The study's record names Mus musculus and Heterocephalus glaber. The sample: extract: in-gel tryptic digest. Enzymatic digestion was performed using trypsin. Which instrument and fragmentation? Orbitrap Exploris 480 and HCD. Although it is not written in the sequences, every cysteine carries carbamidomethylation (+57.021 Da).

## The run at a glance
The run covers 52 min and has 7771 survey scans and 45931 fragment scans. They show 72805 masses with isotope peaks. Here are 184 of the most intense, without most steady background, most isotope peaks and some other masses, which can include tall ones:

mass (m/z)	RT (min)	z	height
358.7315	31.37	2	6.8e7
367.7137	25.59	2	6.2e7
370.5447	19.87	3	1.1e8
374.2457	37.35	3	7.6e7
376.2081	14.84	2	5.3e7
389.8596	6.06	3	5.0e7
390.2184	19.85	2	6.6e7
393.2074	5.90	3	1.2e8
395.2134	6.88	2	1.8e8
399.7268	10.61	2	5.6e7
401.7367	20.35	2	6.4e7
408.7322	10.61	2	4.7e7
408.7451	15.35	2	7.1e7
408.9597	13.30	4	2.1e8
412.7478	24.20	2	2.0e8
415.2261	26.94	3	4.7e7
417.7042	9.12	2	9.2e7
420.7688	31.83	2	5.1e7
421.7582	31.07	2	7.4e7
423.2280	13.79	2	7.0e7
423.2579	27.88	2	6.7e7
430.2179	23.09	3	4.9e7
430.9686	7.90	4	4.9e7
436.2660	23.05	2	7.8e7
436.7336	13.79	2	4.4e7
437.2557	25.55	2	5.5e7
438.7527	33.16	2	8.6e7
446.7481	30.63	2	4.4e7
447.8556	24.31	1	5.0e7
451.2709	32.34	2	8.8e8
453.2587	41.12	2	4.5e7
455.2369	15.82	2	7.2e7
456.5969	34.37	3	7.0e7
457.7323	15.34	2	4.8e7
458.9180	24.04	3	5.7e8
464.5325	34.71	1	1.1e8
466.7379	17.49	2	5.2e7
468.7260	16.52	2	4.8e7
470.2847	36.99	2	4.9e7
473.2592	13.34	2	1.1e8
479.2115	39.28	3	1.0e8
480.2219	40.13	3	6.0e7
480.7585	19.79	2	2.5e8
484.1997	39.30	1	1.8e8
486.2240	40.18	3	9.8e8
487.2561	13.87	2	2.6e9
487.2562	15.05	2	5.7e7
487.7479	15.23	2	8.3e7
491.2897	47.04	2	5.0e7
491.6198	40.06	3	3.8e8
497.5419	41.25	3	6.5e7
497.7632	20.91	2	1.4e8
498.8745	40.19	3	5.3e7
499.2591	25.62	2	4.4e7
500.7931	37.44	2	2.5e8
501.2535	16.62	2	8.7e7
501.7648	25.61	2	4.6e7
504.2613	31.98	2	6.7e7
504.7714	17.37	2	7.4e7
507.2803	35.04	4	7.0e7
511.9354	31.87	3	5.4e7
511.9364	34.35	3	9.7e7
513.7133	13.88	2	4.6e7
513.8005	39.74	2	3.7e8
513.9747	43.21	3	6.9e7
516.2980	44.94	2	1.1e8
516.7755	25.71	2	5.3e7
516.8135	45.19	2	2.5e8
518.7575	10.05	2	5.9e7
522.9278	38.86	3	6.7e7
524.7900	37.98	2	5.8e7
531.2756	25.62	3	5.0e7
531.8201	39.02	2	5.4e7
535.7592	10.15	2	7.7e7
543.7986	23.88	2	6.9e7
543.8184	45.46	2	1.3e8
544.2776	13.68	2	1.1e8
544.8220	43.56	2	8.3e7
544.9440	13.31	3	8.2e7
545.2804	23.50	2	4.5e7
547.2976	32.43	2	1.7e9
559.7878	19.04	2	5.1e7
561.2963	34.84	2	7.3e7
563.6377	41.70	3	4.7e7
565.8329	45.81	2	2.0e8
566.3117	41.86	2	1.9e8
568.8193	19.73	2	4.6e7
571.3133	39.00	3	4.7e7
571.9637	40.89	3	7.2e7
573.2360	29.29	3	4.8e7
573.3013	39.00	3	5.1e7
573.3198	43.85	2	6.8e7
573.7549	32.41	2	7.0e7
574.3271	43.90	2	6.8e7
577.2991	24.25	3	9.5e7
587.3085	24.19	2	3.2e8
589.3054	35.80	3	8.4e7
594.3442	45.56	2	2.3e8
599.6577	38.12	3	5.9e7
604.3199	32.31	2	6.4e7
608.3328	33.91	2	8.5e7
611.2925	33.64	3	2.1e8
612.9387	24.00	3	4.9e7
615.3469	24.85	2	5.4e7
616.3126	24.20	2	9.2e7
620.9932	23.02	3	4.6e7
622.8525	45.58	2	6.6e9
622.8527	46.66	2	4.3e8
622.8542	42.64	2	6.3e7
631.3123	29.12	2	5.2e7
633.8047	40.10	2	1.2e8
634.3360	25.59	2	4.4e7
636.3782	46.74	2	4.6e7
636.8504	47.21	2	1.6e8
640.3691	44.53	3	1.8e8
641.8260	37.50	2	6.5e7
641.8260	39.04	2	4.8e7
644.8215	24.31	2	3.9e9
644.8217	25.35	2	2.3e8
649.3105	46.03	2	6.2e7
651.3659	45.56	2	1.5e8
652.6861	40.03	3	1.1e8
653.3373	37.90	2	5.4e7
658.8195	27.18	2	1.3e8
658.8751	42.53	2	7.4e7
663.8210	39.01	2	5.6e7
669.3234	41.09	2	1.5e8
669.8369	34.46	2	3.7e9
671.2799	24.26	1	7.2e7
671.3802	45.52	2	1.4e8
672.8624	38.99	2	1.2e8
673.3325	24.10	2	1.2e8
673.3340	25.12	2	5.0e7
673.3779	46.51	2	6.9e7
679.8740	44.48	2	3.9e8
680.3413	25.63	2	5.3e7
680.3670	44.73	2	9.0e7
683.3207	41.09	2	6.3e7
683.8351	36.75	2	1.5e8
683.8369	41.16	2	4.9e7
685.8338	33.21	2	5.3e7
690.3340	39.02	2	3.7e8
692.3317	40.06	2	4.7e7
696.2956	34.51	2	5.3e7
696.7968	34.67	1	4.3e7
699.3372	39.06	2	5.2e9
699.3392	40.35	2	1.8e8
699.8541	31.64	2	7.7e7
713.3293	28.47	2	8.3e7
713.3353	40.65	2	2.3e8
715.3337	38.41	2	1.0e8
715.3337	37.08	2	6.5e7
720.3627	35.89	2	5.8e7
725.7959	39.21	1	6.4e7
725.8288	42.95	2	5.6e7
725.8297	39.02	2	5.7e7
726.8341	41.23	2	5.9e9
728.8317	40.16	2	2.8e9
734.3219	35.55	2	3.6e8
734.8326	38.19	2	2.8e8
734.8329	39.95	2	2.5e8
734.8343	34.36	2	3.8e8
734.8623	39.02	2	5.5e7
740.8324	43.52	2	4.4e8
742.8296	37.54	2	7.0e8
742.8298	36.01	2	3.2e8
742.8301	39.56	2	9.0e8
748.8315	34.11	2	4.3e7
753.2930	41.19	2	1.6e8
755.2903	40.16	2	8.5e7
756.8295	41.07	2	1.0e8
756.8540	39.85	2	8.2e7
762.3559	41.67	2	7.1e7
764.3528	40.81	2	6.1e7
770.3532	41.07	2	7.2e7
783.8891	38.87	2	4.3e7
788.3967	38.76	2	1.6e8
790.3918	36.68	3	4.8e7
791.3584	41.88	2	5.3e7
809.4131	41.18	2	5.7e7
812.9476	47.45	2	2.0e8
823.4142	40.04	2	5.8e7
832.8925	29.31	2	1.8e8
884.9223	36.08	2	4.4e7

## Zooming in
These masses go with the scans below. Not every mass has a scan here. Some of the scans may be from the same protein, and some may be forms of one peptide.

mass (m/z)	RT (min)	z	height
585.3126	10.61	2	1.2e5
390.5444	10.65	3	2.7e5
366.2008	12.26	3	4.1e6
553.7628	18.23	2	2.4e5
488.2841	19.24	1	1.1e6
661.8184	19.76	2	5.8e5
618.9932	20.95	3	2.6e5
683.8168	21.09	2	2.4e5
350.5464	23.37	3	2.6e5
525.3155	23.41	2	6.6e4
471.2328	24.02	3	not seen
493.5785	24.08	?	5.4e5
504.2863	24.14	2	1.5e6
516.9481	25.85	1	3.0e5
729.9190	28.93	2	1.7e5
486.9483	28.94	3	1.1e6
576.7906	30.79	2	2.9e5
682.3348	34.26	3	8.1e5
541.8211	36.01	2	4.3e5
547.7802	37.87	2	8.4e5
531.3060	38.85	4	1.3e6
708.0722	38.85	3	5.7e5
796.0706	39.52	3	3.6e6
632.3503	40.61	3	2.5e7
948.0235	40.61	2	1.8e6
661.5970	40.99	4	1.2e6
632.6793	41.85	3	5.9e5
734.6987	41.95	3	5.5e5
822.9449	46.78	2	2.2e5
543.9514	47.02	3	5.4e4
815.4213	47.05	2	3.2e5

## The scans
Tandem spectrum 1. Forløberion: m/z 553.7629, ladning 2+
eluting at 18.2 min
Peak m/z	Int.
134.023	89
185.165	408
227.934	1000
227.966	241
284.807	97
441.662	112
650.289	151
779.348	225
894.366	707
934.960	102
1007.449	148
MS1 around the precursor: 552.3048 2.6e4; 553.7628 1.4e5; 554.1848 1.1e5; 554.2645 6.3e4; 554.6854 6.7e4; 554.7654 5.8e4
Sequences that fit:
#1 VLDLCEDSR [fairly confident]
Source protein: a variant or close relative of Acyl-CoA dehydrogenase family member 10 isoform X1 (Acad10, A0AAX6QU34, Heterocephalus glaber)
Ions assigned:
- 894.366: y7+
- 185.165: a2+
- 779.348: y6+
- 1007.449: y8+

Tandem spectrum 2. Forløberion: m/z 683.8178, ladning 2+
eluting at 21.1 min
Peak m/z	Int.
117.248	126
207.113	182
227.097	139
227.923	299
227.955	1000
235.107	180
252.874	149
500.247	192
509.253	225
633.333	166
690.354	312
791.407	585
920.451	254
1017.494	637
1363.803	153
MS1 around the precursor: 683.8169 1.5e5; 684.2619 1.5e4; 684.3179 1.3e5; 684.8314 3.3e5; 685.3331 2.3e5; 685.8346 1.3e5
Sequences that fit:
#1 AYDPETGSNSGIR [confident]
Source protein: Desmocollin-2 (Dsc2, G5C313, Heterocephalus glaber)
Ions assigned:
- 1017.494: y10+
- 791.407: y8+
- 690.354: y7+
- 920.451: y9+
- 509.253: y10++
- 500.247: y10-H2O++
- 207.113: a2+
- 235.107: b2+
- 633.333: y6+

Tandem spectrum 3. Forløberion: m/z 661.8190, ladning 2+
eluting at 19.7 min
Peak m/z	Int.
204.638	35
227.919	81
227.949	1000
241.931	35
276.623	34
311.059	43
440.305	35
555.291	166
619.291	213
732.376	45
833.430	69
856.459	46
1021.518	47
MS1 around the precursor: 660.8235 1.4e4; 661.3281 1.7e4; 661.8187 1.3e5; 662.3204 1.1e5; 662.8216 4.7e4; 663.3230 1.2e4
Sequences that fit:
#1 ATETSTIPAM[+15.9949]ER [fairly confident]
Source protein: Acyl-CoA dehydrogenase family member 10 isoform X1 (Acad10, A0AAX6QU34, Heterocephalus glaber)
Ions assigned:
- 619.291: y5+
- 555.291: y5-CH4SO+
- 833.430: y7+
- 1021.518: y9+
- 732.376: y6+

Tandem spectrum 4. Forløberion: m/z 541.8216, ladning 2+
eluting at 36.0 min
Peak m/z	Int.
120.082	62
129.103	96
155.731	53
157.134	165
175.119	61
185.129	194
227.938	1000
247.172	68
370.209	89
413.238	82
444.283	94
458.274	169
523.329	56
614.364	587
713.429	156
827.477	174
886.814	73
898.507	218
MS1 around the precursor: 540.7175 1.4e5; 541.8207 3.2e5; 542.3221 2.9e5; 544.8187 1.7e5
Sequences that fit:
#1 ALANVGVSVPR [confident]
Source protein: Acyl-CoA dehydrogenase family member 10 isoform X1 (Acad10, A0AAX6QU34, Heterocephalus glaber)
Ions assigned:
- 614.364: y6+
- 898.507: y9+
- 185.129: b2+
- 827.477: y8+
- 458.274: y4+
- 157.134: a2+
- 713.429: y7+
- 370.209: b4+
- 175.119: y1+

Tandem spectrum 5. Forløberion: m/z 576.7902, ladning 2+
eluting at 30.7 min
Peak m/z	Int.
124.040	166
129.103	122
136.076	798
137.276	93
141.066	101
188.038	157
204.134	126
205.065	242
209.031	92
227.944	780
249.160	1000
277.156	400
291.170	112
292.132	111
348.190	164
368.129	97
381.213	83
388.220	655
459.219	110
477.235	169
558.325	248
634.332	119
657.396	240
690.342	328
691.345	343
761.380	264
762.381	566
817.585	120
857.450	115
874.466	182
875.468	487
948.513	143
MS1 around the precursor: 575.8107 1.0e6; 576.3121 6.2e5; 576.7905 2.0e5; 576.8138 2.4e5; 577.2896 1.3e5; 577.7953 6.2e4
Sequences that fit:
#1 GM[+15.9949]YQVGLPSGK [confident]
Source protein: UDP-N-acetylhexosamine pyrophosphorylase-like protein 1 (Uap1l1, A0AAX6PCX3, Heterocephalus glaber)
Ions assigned:
- 136.076: Y immonium
- 388.220: y4+
- 558.325: y6+
- 205.065: b2+
- 657.396: y7+
- 948.513: y9+
- 204.134: y2+
- 129.103: y1-H2O+
- 291.170: y3+
- 141.066: b2-CH4SO+
- 368.129: b3+

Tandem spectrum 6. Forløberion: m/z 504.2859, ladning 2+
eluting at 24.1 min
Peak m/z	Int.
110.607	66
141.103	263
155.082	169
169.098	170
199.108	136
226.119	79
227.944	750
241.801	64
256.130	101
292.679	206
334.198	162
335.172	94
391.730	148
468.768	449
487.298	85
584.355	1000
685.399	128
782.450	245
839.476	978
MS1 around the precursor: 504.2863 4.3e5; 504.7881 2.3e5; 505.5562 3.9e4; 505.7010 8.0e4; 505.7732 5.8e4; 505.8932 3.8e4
Sequences that fit:
#1 APGPTPGLAAR [confident]
Source protein: UDP-N-acetylhexosamine pyrophosphorylase-like protein 1 (Uap1l1, A0AAX6PCX3, Heterocephalus glaber)
Ions assigned:
- 584.355: y6+
- 839.476: y9+
- 468.768: y10++
- 141.103: a2+
- 782.450: y8+
- 292.679: y6++
- 169.098: b2+
- 155.082: int PG
- 334.198: y7-H2O++
- 391.730: y8++
- 199.108: int PT
- 685.399: y7+
- 256.130: int GPT
- 487.298: y5+
- 226.119: b3+

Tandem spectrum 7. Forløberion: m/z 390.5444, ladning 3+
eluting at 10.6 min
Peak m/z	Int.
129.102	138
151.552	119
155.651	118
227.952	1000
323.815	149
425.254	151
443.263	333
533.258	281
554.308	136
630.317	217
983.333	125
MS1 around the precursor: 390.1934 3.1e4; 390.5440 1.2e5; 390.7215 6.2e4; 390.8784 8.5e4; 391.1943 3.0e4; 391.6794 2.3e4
Sequences that fit:
#1 KGVTGPPPDSSK [fairly confident]
Source protein: Calpastatin (Cast, A0AAX6SS16, Heterocephalus glaber)
Ions assigned:
- 443.263: b5+
- 533.258: y5+
- 630.317: y6+
- 425.254: b5-H2O+
- 129.102: y1-H2O+

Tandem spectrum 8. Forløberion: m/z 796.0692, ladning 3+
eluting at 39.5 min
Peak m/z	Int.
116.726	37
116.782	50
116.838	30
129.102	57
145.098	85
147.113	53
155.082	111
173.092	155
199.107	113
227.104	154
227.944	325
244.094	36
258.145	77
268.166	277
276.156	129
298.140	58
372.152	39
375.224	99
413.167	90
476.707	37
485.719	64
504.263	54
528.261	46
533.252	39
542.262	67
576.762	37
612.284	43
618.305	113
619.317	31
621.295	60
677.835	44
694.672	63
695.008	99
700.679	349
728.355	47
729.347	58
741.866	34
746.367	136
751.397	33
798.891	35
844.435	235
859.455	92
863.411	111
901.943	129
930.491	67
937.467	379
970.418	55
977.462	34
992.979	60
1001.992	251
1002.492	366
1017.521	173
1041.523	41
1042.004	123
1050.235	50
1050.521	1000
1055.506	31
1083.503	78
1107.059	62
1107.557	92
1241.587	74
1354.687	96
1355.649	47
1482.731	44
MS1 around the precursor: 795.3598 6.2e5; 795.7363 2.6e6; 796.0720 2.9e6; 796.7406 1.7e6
Sequences that fit:
#1 ATLPEADGERQSISAIQNEVEK selected as M+1 [confident]
Source protein: F-actin cross-linking protein (ACTN2, G5APM7, Heterocephalus glaber)
Ions assigned:
- 1050.521: y19++
- 937.467: y17++
- 1002.492: y18++ M+1
- 700.679: y19+++
- 268.166: b3-H2O+
- 1001.992: y18++
- 844.435: y15++
- 1017.521: y9+
- 173.092: b2+
- 227.104: int PE
- 746.367: y6+
- 276.156: y2+
- 901.943: y16++
- 1042.004: y19-NH3++
- 618.305: y5+
- 199.107: int PE-CO
- 155.082: b2-H2O+
- 375.224: y3+
- 859.455: y7+
- 1107.557: y20++ M+1
- 413.167: int PEAD
- 145.098: a2+
- 258.145: y2-H2O+
- 930.491: y8+
- 1107.059: y20++
- 992.979: y18-H2O++
- 729.347: y6-NH3+
- 298.140: int PEA
- 129.102: y1-H2O+
- 504.263: y4+
- 147.113: y1+
- 728.355: b14++
- 1041.523: y19-H2O++
- 372.152: int QNE
- 244.094: int NE
- 751.397: y13++
- 1055.506: b20++

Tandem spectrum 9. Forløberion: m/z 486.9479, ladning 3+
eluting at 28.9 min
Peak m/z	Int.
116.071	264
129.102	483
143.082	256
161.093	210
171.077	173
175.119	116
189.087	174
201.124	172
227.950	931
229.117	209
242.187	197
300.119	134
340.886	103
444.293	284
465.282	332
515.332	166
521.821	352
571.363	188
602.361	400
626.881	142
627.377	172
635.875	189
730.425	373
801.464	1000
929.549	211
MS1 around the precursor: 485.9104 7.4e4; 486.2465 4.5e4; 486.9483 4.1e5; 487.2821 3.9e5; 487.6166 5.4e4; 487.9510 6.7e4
Sequences that fit:
#1 STEVLKAQSAGVIR [confident]
Source protein: Calpastatin (Cast, A0AAX6SS16, Heterocephalus glaber)
Ions assigned:
- 801.464: y8+
- 602.361: y6+
- 730.425: y7+
- 521.821: y10++
- 465.282: y9++
- 444.293: y4+
- 929.549: y9+
- 161.093: a2+
- 229.117: int EV
- 242.187: int LK
- 635.875: y12++
- 571.363: y11++
- 189.087: b2+
- 171.077: b2-H2O+
- 201.124: int EV-CO
- 627.377: y12-H2O++ M+1
- 515.332: y5+
- 626.881: y12-H2O++
- 300.119: b3-H2O+
- 175.119: y1+

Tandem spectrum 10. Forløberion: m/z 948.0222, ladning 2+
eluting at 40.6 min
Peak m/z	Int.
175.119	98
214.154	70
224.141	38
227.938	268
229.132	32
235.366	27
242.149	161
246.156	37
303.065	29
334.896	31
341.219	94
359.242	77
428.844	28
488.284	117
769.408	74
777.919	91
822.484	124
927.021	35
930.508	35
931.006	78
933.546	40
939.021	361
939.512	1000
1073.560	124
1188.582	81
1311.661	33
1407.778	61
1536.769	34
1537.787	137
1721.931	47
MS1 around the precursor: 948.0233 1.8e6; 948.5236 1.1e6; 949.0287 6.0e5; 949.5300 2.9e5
Sequences that fit:
#1 QLVPIRDQSLQEELAR [confident]
Source protein: F-actin cross-linking protein (ACTN2, G5APM7, Heterocephalus glaber)
Ions assigned:
- 939.512: parent-NH3++
- 939.021: parent-H2O++
- 242.149: b2+
- 1537.787: y13-NH3+
- 1073.560: y9+
- 822.484: b7+
- 488.284: y4+
- 175.119: y1+
- 341.219: b3+
- 777.919: y13++
- 1188.582: y10+
- 359.242: y3+
- 769.408: y13-NH3++
- 214.154: a2+
- 1407.778: b12+
- 224.141: b2-H2O+
- 246.156: y2+
- 229.132: y2-NH3+

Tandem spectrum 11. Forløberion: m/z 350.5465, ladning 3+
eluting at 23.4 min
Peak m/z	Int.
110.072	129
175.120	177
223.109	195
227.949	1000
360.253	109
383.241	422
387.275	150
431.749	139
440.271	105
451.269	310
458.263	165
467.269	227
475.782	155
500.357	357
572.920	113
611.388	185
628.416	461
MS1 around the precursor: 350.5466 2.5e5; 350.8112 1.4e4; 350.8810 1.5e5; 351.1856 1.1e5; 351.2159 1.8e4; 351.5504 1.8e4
Sequences that fit:
#1 VANHQLVLR [confident]
Source protein: Acyl-CoA dehydrogenase family member 10 isoform X1 (Acad10, A0AAX6QU34, Heterocephalus glaber)
Ions assigned:
- 628.416: y5+
- 383.241: y6++
- 500.357: y4+
- 467.269: y8-NH3++
- 611.388: y5-NH3+
- 175.120: y1+
- 475.782: y8++
- 387.275: y3+
- 431.749: y7-NH3++
- 110.072: H immonium

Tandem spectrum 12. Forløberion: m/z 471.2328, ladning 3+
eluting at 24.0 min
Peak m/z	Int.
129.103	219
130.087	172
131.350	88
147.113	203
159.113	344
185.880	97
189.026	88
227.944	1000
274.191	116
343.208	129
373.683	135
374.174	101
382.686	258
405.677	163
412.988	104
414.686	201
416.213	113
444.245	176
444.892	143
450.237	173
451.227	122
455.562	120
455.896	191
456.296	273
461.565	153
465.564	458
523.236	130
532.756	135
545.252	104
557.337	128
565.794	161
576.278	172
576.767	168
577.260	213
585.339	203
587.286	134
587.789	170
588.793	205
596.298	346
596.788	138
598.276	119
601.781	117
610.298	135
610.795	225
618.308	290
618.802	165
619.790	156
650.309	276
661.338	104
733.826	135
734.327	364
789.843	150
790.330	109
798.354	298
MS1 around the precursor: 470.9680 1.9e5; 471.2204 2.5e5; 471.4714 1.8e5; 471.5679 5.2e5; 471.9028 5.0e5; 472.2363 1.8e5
Sequences that fit: unidentified

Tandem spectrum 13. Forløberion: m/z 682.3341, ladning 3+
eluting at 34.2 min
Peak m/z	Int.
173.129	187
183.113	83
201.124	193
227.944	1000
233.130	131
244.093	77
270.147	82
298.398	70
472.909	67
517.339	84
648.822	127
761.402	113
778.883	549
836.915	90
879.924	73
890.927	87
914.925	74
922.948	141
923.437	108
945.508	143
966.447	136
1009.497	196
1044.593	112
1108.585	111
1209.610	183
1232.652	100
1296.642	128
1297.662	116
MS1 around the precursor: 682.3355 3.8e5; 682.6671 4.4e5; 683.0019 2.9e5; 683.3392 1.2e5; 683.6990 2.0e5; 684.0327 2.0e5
Sequences that fit:
#1 ISSSNPYSTVTM[+15.9949]DELRTK [confident]
Source protein: F-actin cross-linking protein (ACTN2, G5APM7, Heterocephalus glaber)
Ions assigned:
- 778.883: y13++
- 1009.497: y8+
- 201.124: b2+
- 173.129: a2+
- 1209.610: y10+
- 922.948: y16++
- 966.447: y17++
- 1296.642: y11+
- 648.822: y11++
- 761.402: y6+
- 1108.585: y9+
- 1232.652: y11-CH4SO+
- 517.339: y4+
- 183.113: b2-H2O+
- 270.147: b3-H2O+

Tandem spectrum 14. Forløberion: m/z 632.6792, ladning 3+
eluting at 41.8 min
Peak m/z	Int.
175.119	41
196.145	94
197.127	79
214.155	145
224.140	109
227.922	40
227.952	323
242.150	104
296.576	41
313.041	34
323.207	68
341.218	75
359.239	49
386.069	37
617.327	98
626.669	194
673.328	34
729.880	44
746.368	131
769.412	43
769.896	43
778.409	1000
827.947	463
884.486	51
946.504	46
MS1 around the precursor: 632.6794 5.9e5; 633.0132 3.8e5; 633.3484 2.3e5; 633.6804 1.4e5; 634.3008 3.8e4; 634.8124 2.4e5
Against scan 10, the neutral mass is about 0.99 Da heavier. The peaks in common include scan 10's b2+, b3+, y1+ and y3+. Shifted by that mass, divided by the ion's charge: that scan's y13++ to 778.409.
Sequences that fit:
#1 QLVPIRDQSLQ[+0.9840]EELAR [confident]
Source protein: F-actin cross-linking protein (ACTN2, G5APM7, Heterocephalus glaber)
Ions assigned:
- 778.409: y13++
- 827.947: y14++
- 626.669: parent-H2O+++
- 214.155: a2+
- 746.368: y6+
- 224.140: b2-H2O+
- 242.150: b2+
- 617.327: y5+
- 197.127: int VP
- 341.218: b3+
- 323.207: b3-H2O+
- 884.486: y15++
- 359.239: y3+
- 729.880: y12++
- 769.896: y13-NH3++
- 769.412: y13-H2O++
- 175.119: y1+

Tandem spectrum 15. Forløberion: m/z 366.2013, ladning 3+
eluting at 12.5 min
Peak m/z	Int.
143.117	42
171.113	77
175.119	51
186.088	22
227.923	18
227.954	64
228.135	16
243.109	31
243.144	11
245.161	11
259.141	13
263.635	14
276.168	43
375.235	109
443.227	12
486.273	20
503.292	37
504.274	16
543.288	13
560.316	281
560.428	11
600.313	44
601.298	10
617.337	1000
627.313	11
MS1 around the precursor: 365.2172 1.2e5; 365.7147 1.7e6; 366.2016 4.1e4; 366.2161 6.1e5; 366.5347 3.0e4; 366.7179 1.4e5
Sequences that fit: no peptide assigned

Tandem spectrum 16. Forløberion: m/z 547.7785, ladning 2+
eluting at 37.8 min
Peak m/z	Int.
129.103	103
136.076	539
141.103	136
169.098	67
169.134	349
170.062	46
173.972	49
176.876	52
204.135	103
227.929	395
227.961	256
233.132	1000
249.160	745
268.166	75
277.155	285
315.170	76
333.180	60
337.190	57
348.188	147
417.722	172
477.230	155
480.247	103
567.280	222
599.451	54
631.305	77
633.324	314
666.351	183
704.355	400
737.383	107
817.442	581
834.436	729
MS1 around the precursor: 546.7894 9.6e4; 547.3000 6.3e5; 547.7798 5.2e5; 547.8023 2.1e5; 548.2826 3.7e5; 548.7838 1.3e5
Sequences that fit:
#1 M[+15.9949]LPAVSFEGK [fairly confident]
Source protein: UDP-N-acetylhexosamine pyrophosphorylase-like protein 1 (Uap1l1, A0AAX6PCX3, Heterocephalus glaber)
Ions assigned:
- 233.132: a2+
- 834.436: y8+
- 567.280: y5+
- 666.351: y6+
- 417.722: y8++
- 737.383: y7+
- 204.135: y2+
- 129.103: y1-H2O+
- 480.247: y4+
- 315.170: y3-H2O+
- 268.166: int PAV
- 333.180: y3+

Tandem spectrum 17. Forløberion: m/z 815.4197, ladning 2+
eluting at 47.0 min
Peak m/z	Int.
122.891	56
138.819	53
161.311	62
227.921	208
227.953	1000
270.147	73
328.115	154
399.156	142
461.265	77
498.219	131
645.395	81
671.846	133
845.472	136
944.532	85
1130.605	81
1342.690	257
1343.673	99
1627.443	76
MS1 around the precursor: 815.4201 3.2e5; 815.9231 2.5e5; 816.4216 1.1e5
Sequences that fit:
#1 STVPDDAVEALAGSLGK [fairly confident]
Source protein: Calpastatin (Cast, A0AAX6SS16, Heterocephalus glaber)
Ions assigned:
- 1342.690: y14+
- 328.115: int PDD
- 845.472: y9+
- 671.846: y14++
- 498.219: int PDDAV
- 944.532: y10+
- 1130.605: y12+
- 645.395: y7+
- 461.265: y5+
- 270.147: b3-H2O+

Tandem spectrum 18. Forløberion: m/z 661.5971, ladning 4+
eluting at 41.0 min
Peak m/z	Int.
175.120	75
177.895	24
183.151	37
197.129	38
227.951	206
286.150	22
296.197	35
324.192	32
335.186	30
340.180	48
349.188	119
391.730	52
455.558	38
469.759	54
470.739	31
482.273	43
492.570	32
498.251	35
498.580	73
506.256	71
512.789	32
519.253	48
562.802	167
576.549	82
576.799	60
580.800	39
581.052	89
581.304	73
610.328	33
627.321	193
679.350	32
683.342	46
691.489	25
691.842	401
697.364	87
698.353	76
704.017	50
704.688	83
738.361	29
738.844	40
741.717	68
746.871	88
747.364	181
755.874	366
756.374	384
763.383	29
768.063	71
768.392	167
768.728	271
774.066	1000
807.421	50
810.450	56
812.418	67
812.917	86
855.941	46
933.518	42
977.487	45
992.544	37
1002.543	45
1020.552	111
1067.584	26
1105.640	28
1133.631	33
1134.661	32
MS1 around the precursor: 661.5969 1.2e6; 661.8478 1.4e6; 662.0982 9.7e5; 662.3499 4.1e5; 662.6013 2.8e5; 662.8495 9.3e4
Sequences that fit:
#1 [-17.0265]-QLVPIRDQSLQEELARQHTNER [confident]
Source protein: F-actin cross-linking protein (ACTN2, G5APM7, Heterocephalus glaber)
Ions assigned:
- 774.066: y19+++
- 691.842: y11++
- 756.374: y12++ M+1
- 755.874: y12++
- 627.321: y10++
- 747.364: y12-NH3++
- 562.802: y9++
- 1020.552: b9+
- 581.052: y19++++ M+1
- 746.871: y12-H2O++
- 697.364: int PIRDQS
- 812.917: y13++ M+1
- 175.120: y1+
- 581.304: y19++++ M+2
- 506.256: y8++
- 741.717: y18+++
- 812.418: y13++
- 704.017: y17+++
- 519.253: y4+
- 855.941: y14++
- 977.487: y16++
- 1002.543: b9-H2O+
- 482.273: int PIRD
- 933.518: b8+
- 580.800: y19++++
- 197.129: a2+
- 296.197: a3+
- 1133.631: b10+
- 324.192: b3+
- 470.739: y7++
- 1105.640: a10+
- 286.150: y2-H2O+

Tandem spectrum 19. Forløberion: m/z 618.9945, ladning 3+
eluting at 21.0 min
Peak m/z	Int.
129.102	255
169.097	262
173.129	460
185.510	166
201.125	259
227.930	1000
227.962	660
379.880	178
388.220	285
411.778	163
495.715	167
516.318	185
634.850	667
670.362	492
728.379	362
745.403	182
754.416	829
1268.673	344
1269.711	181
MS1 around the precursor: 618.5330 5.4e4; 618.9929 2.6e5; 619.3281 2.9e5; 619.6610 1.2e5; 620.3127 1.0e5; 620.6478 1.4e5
Sequences that fit:
#1 SLM[+15.9949]PAAPVESKPDKPSGK [fairly confident]
Source protein: Calpastatin (Cast, A0AAX6SS16, Heterocephalus glaber)
Ions assigned:
- 754.416: y15++
- 634.850: y12++
- 670.362: y13++
- 173.129: a2+
- 1268.673: y12+
- 388.220: y4+
- 169.097: int PA
- 201.125: b2+
- 129.102: y1-H2O+
- 516.318: y5+
- 745.403: y15-H2O++

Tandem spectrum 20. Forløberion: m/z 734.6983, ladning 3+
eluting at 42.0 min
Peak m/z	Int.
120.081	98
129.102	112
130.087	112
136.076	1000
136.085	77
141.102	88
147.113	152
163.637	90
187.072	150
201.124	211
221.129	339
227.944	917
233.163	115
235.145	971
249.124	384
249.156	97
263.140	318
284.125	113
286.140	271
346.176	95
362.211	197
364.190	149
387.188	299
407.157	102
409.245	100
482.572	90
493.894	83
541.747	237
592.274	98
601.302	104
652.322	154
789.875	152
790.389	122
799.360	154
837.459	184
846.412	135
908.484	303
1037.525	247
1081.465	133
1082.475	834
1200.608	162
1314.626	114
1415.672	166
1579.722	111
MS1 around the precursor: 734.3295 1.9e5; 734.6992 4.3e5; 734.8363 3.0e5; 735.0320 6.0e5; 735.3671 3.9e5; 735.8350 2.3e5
Sequences that fit:
#1 YVTFIYTNYEAGKNEYVK [confident]
Source protein: glutathione transferase (LOC101696396, A0AAX6QZR1, Heterocephalus glaber)
Ions assigned:
- 136.076: Y immonium
- 235.145: a2+
- 249.124: int TF
- 221.129: int TF-CO
- 263.140: b2+
- 908.484: y8+
- 1037.525: y9+
- 201.124: int VT
- 362.211: int TFI
- 837.459: y7+
- 1415.672: y12+
- 1200.608: y10+
- 652.322: y5+
- 147.113: y1+
- 789.875: y13++
- 364.190: b3+
- 846.412: y14++
- 1314.626: y11+
- 129.102: y1-H2O+
- 130.087: y1-NH3+
- 407.157: int NYE
- 409.245: y3+
- 592.274: y10-NH3++
- 120.081: F immonium
- 346.176: b3-H2O+

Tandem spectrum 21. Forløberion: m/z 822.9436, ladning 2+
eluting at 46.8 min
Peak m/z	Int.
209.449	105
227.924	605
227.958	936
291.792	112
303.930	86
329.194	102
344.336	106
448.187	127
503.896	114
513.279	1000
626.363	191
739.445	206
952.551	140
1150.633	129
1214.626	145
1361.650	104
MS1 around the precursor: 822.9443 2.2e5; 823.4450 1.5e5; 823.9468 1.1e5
Sequences that fit:
#1 AVIFDM[+15.9949]GGVLIPSPGR [fairly confident]
Source protein: Acyl-CoA dehydrogenase family member 10 isoform X1 (Acad10, A0AAX6QU34, Heterocephalus glaber)
Ions assigned:
- 513.279: y5+
- 739.445: y7+
- 626.363: y6+
- 1214.626: y12+
- 952.551: y10+
- 329.194: y3+

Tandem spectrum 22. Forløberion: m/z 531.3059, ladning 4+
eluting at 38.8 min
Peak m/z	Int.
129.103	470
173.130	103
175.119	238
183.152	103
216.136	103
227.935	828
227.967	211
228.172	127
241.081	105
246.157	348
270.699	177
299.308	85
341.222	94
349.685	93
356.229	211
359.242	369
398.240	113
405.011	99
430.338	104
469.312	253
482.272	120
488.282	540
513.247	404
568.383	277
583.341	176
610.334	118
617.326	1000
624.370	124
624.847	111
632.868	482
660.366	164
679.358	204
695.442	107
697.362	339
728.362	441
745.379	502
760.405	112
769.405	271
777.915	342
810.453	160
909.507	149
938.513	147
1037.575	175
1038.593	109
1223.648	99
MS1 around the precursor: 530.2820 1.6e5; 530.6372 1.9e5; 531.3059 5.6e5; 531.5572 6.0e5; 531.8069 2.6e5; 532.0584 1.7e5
Compared with scan 10, the neutral mass is about 227.16 Da heavier. The peaks in common include that scan's y1+, y2+, y3+, y4+ and y13++. Shifted by that mass: scan 10's b2+ to 469.312 (b4+ here), b3+ to 568.383 (b5+ here).
Sequences that fit:
#1 VKQLVPIRDQSLQEELAR [confident]
Source protein: F-actin cross-linking protein (ACTN2, G5APM7, Heterocephalus glaber)
Ions assigned:
- 617.326: y5+
- 488.282: y4+
- 745.379: y6+
- 632.868: b11++
- 728.362: y6-NH3+
- 359.242: y3+
- 246.157: y2+
- 777.915: y13++
- 697.362: int PIRDQS
- 568.383: b5+
- 769.405: y13-NH3++
- 469.312: b4+
- 175.119: y1+
- 356.229: b3+
- 228.172: b2+
- 482.272: int PIRD
- 610.334: int PIRDQ

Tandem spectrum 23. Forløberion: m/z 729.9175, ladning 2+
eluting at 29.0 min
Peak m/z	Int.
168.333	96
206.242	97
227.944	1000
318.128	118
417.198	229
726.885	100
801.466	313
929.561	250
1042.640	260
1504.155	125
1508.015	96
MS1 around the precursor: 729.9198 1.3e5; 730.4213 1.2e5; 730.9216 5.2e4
Sequences that fit:
#1 STEVLKAQSAGVIR [fairly confident]
Source protein: Calpastatin (Cast, A0AAX6SS16, Heterocephalus glaber)
Ions assigned:
- 801.466: y8+
- 1042.640: y10+
- 929.561: y9+
- 417.198: b4+
- 318.128: b3+

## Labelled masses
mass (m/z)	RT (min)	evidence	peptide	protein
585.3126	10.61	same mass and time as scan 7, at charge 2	KGVTGPPPDSSK	Cast
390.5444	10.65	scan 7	KGVTGPPPDSSK	Cast
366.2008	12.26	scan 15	unknown	-
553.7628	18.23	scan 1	VLDLCEDSR	a variant or close relative of Acad10
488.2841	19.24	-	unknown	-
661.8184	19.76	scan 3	ATETSTIPAM[+15.9949]ER	Acad10
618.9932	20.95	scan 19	SLM[+15.9949]PAAPVESKPDKPSGK	Cast
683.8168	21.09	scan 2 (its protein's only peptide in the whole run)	AYDPETGSNSGIR	Dsc2 (rests on one peptide)
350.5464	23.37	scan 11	VANHQLVLR	Acad10
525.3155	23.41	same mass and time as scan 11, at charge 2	VANHQLVLR	Acad10
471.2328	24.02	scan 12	unknown	-
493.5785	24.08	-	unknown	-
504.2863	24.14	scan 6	APGPTPGLAAR	Uap1l1
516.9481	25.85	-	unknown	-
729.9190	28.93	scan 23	STEVLKAQSAGVIR	Cast
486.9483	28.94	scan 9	STEVLKAQSAGVIR	Cast
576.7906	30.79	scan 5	GM[+15.9949]YQVGLPSGK	Uap1l1
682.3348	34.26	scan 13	ISSSNPYSTVTM[+15.9949]DELRTK	ACTN2
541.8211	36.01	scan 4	ALANVGVSVPR	Acad10
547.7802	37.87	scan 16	M[+15.9949]LPAVSFEGK	Uap1l1
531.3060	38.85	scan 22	VKQLVPIRDQSLQEELAR	ACTN2
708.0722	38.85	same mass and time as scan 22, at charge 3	VKQLVPIRDQSLQEELAR	ACTN2
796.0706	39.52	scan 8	ATLPEADGERQSISAIQNEVEK selected as M+1	ACTN2
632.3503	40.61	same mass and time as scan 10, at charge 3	QLVPIRDQSLQEELAR	ACTN2
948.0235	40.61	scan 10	QLVPIRDQSLQEELAR	ACTN2
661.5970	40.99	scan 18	[-17.0265]-QLVPIRDQSLQEELARQHTNER	ACTN2
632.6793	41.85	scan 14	QLVPIRDQSLQ[+0.9840]EELAR	ACTN2
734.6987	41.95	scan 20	YVTFIYTNYEAGKNEYVK	glutathione transferase (A0AAX6QZR1)
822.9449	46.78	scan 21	AVIFDM[+15.9949]GGVLIPSPGR	Acad10
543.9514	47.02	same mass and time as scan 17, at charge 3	STVPDDAVEALAGSLGK	Cast
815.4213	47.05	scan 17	STVPDDAVEALAGSLGK	Cast

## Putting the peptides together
- Scans 1, 3, 4, 11 and 21: 5 peptides of Acyl-CoA dehydrogenase family member 10 isoform X1 (Acad10, A0AAX6QU34, Heterocephalus glaber) or of its close relatives.
- Scans 5, 6 and 16: 3 peptides of UDP-N-acetylhexosamine pyrophosphorylase-like protein 1 (Uap1l1, A0AAX6PCX3, Heterocephalus glaber). These scans cover residues 80-90, 146-156 and 221-230 of its 527 residues.
- Scans 7, 9, 17, 19 and 23: 4 peptides of Calpastatin (Cast, A0AAX6SS16, Heterocephalus glaber). These scans cover residues 208-225, 287-298, 330-343 and 502-518 of its 814 residues.
- Scans 8, 10, 13, 14, 18 and 22: 5 peptides of F-actin cross-linking protein (ACTN2, G5APM7, Heterocephalus glaber). These scans cover residues 563-584, 593-610 and 614-637 of its 894 residues.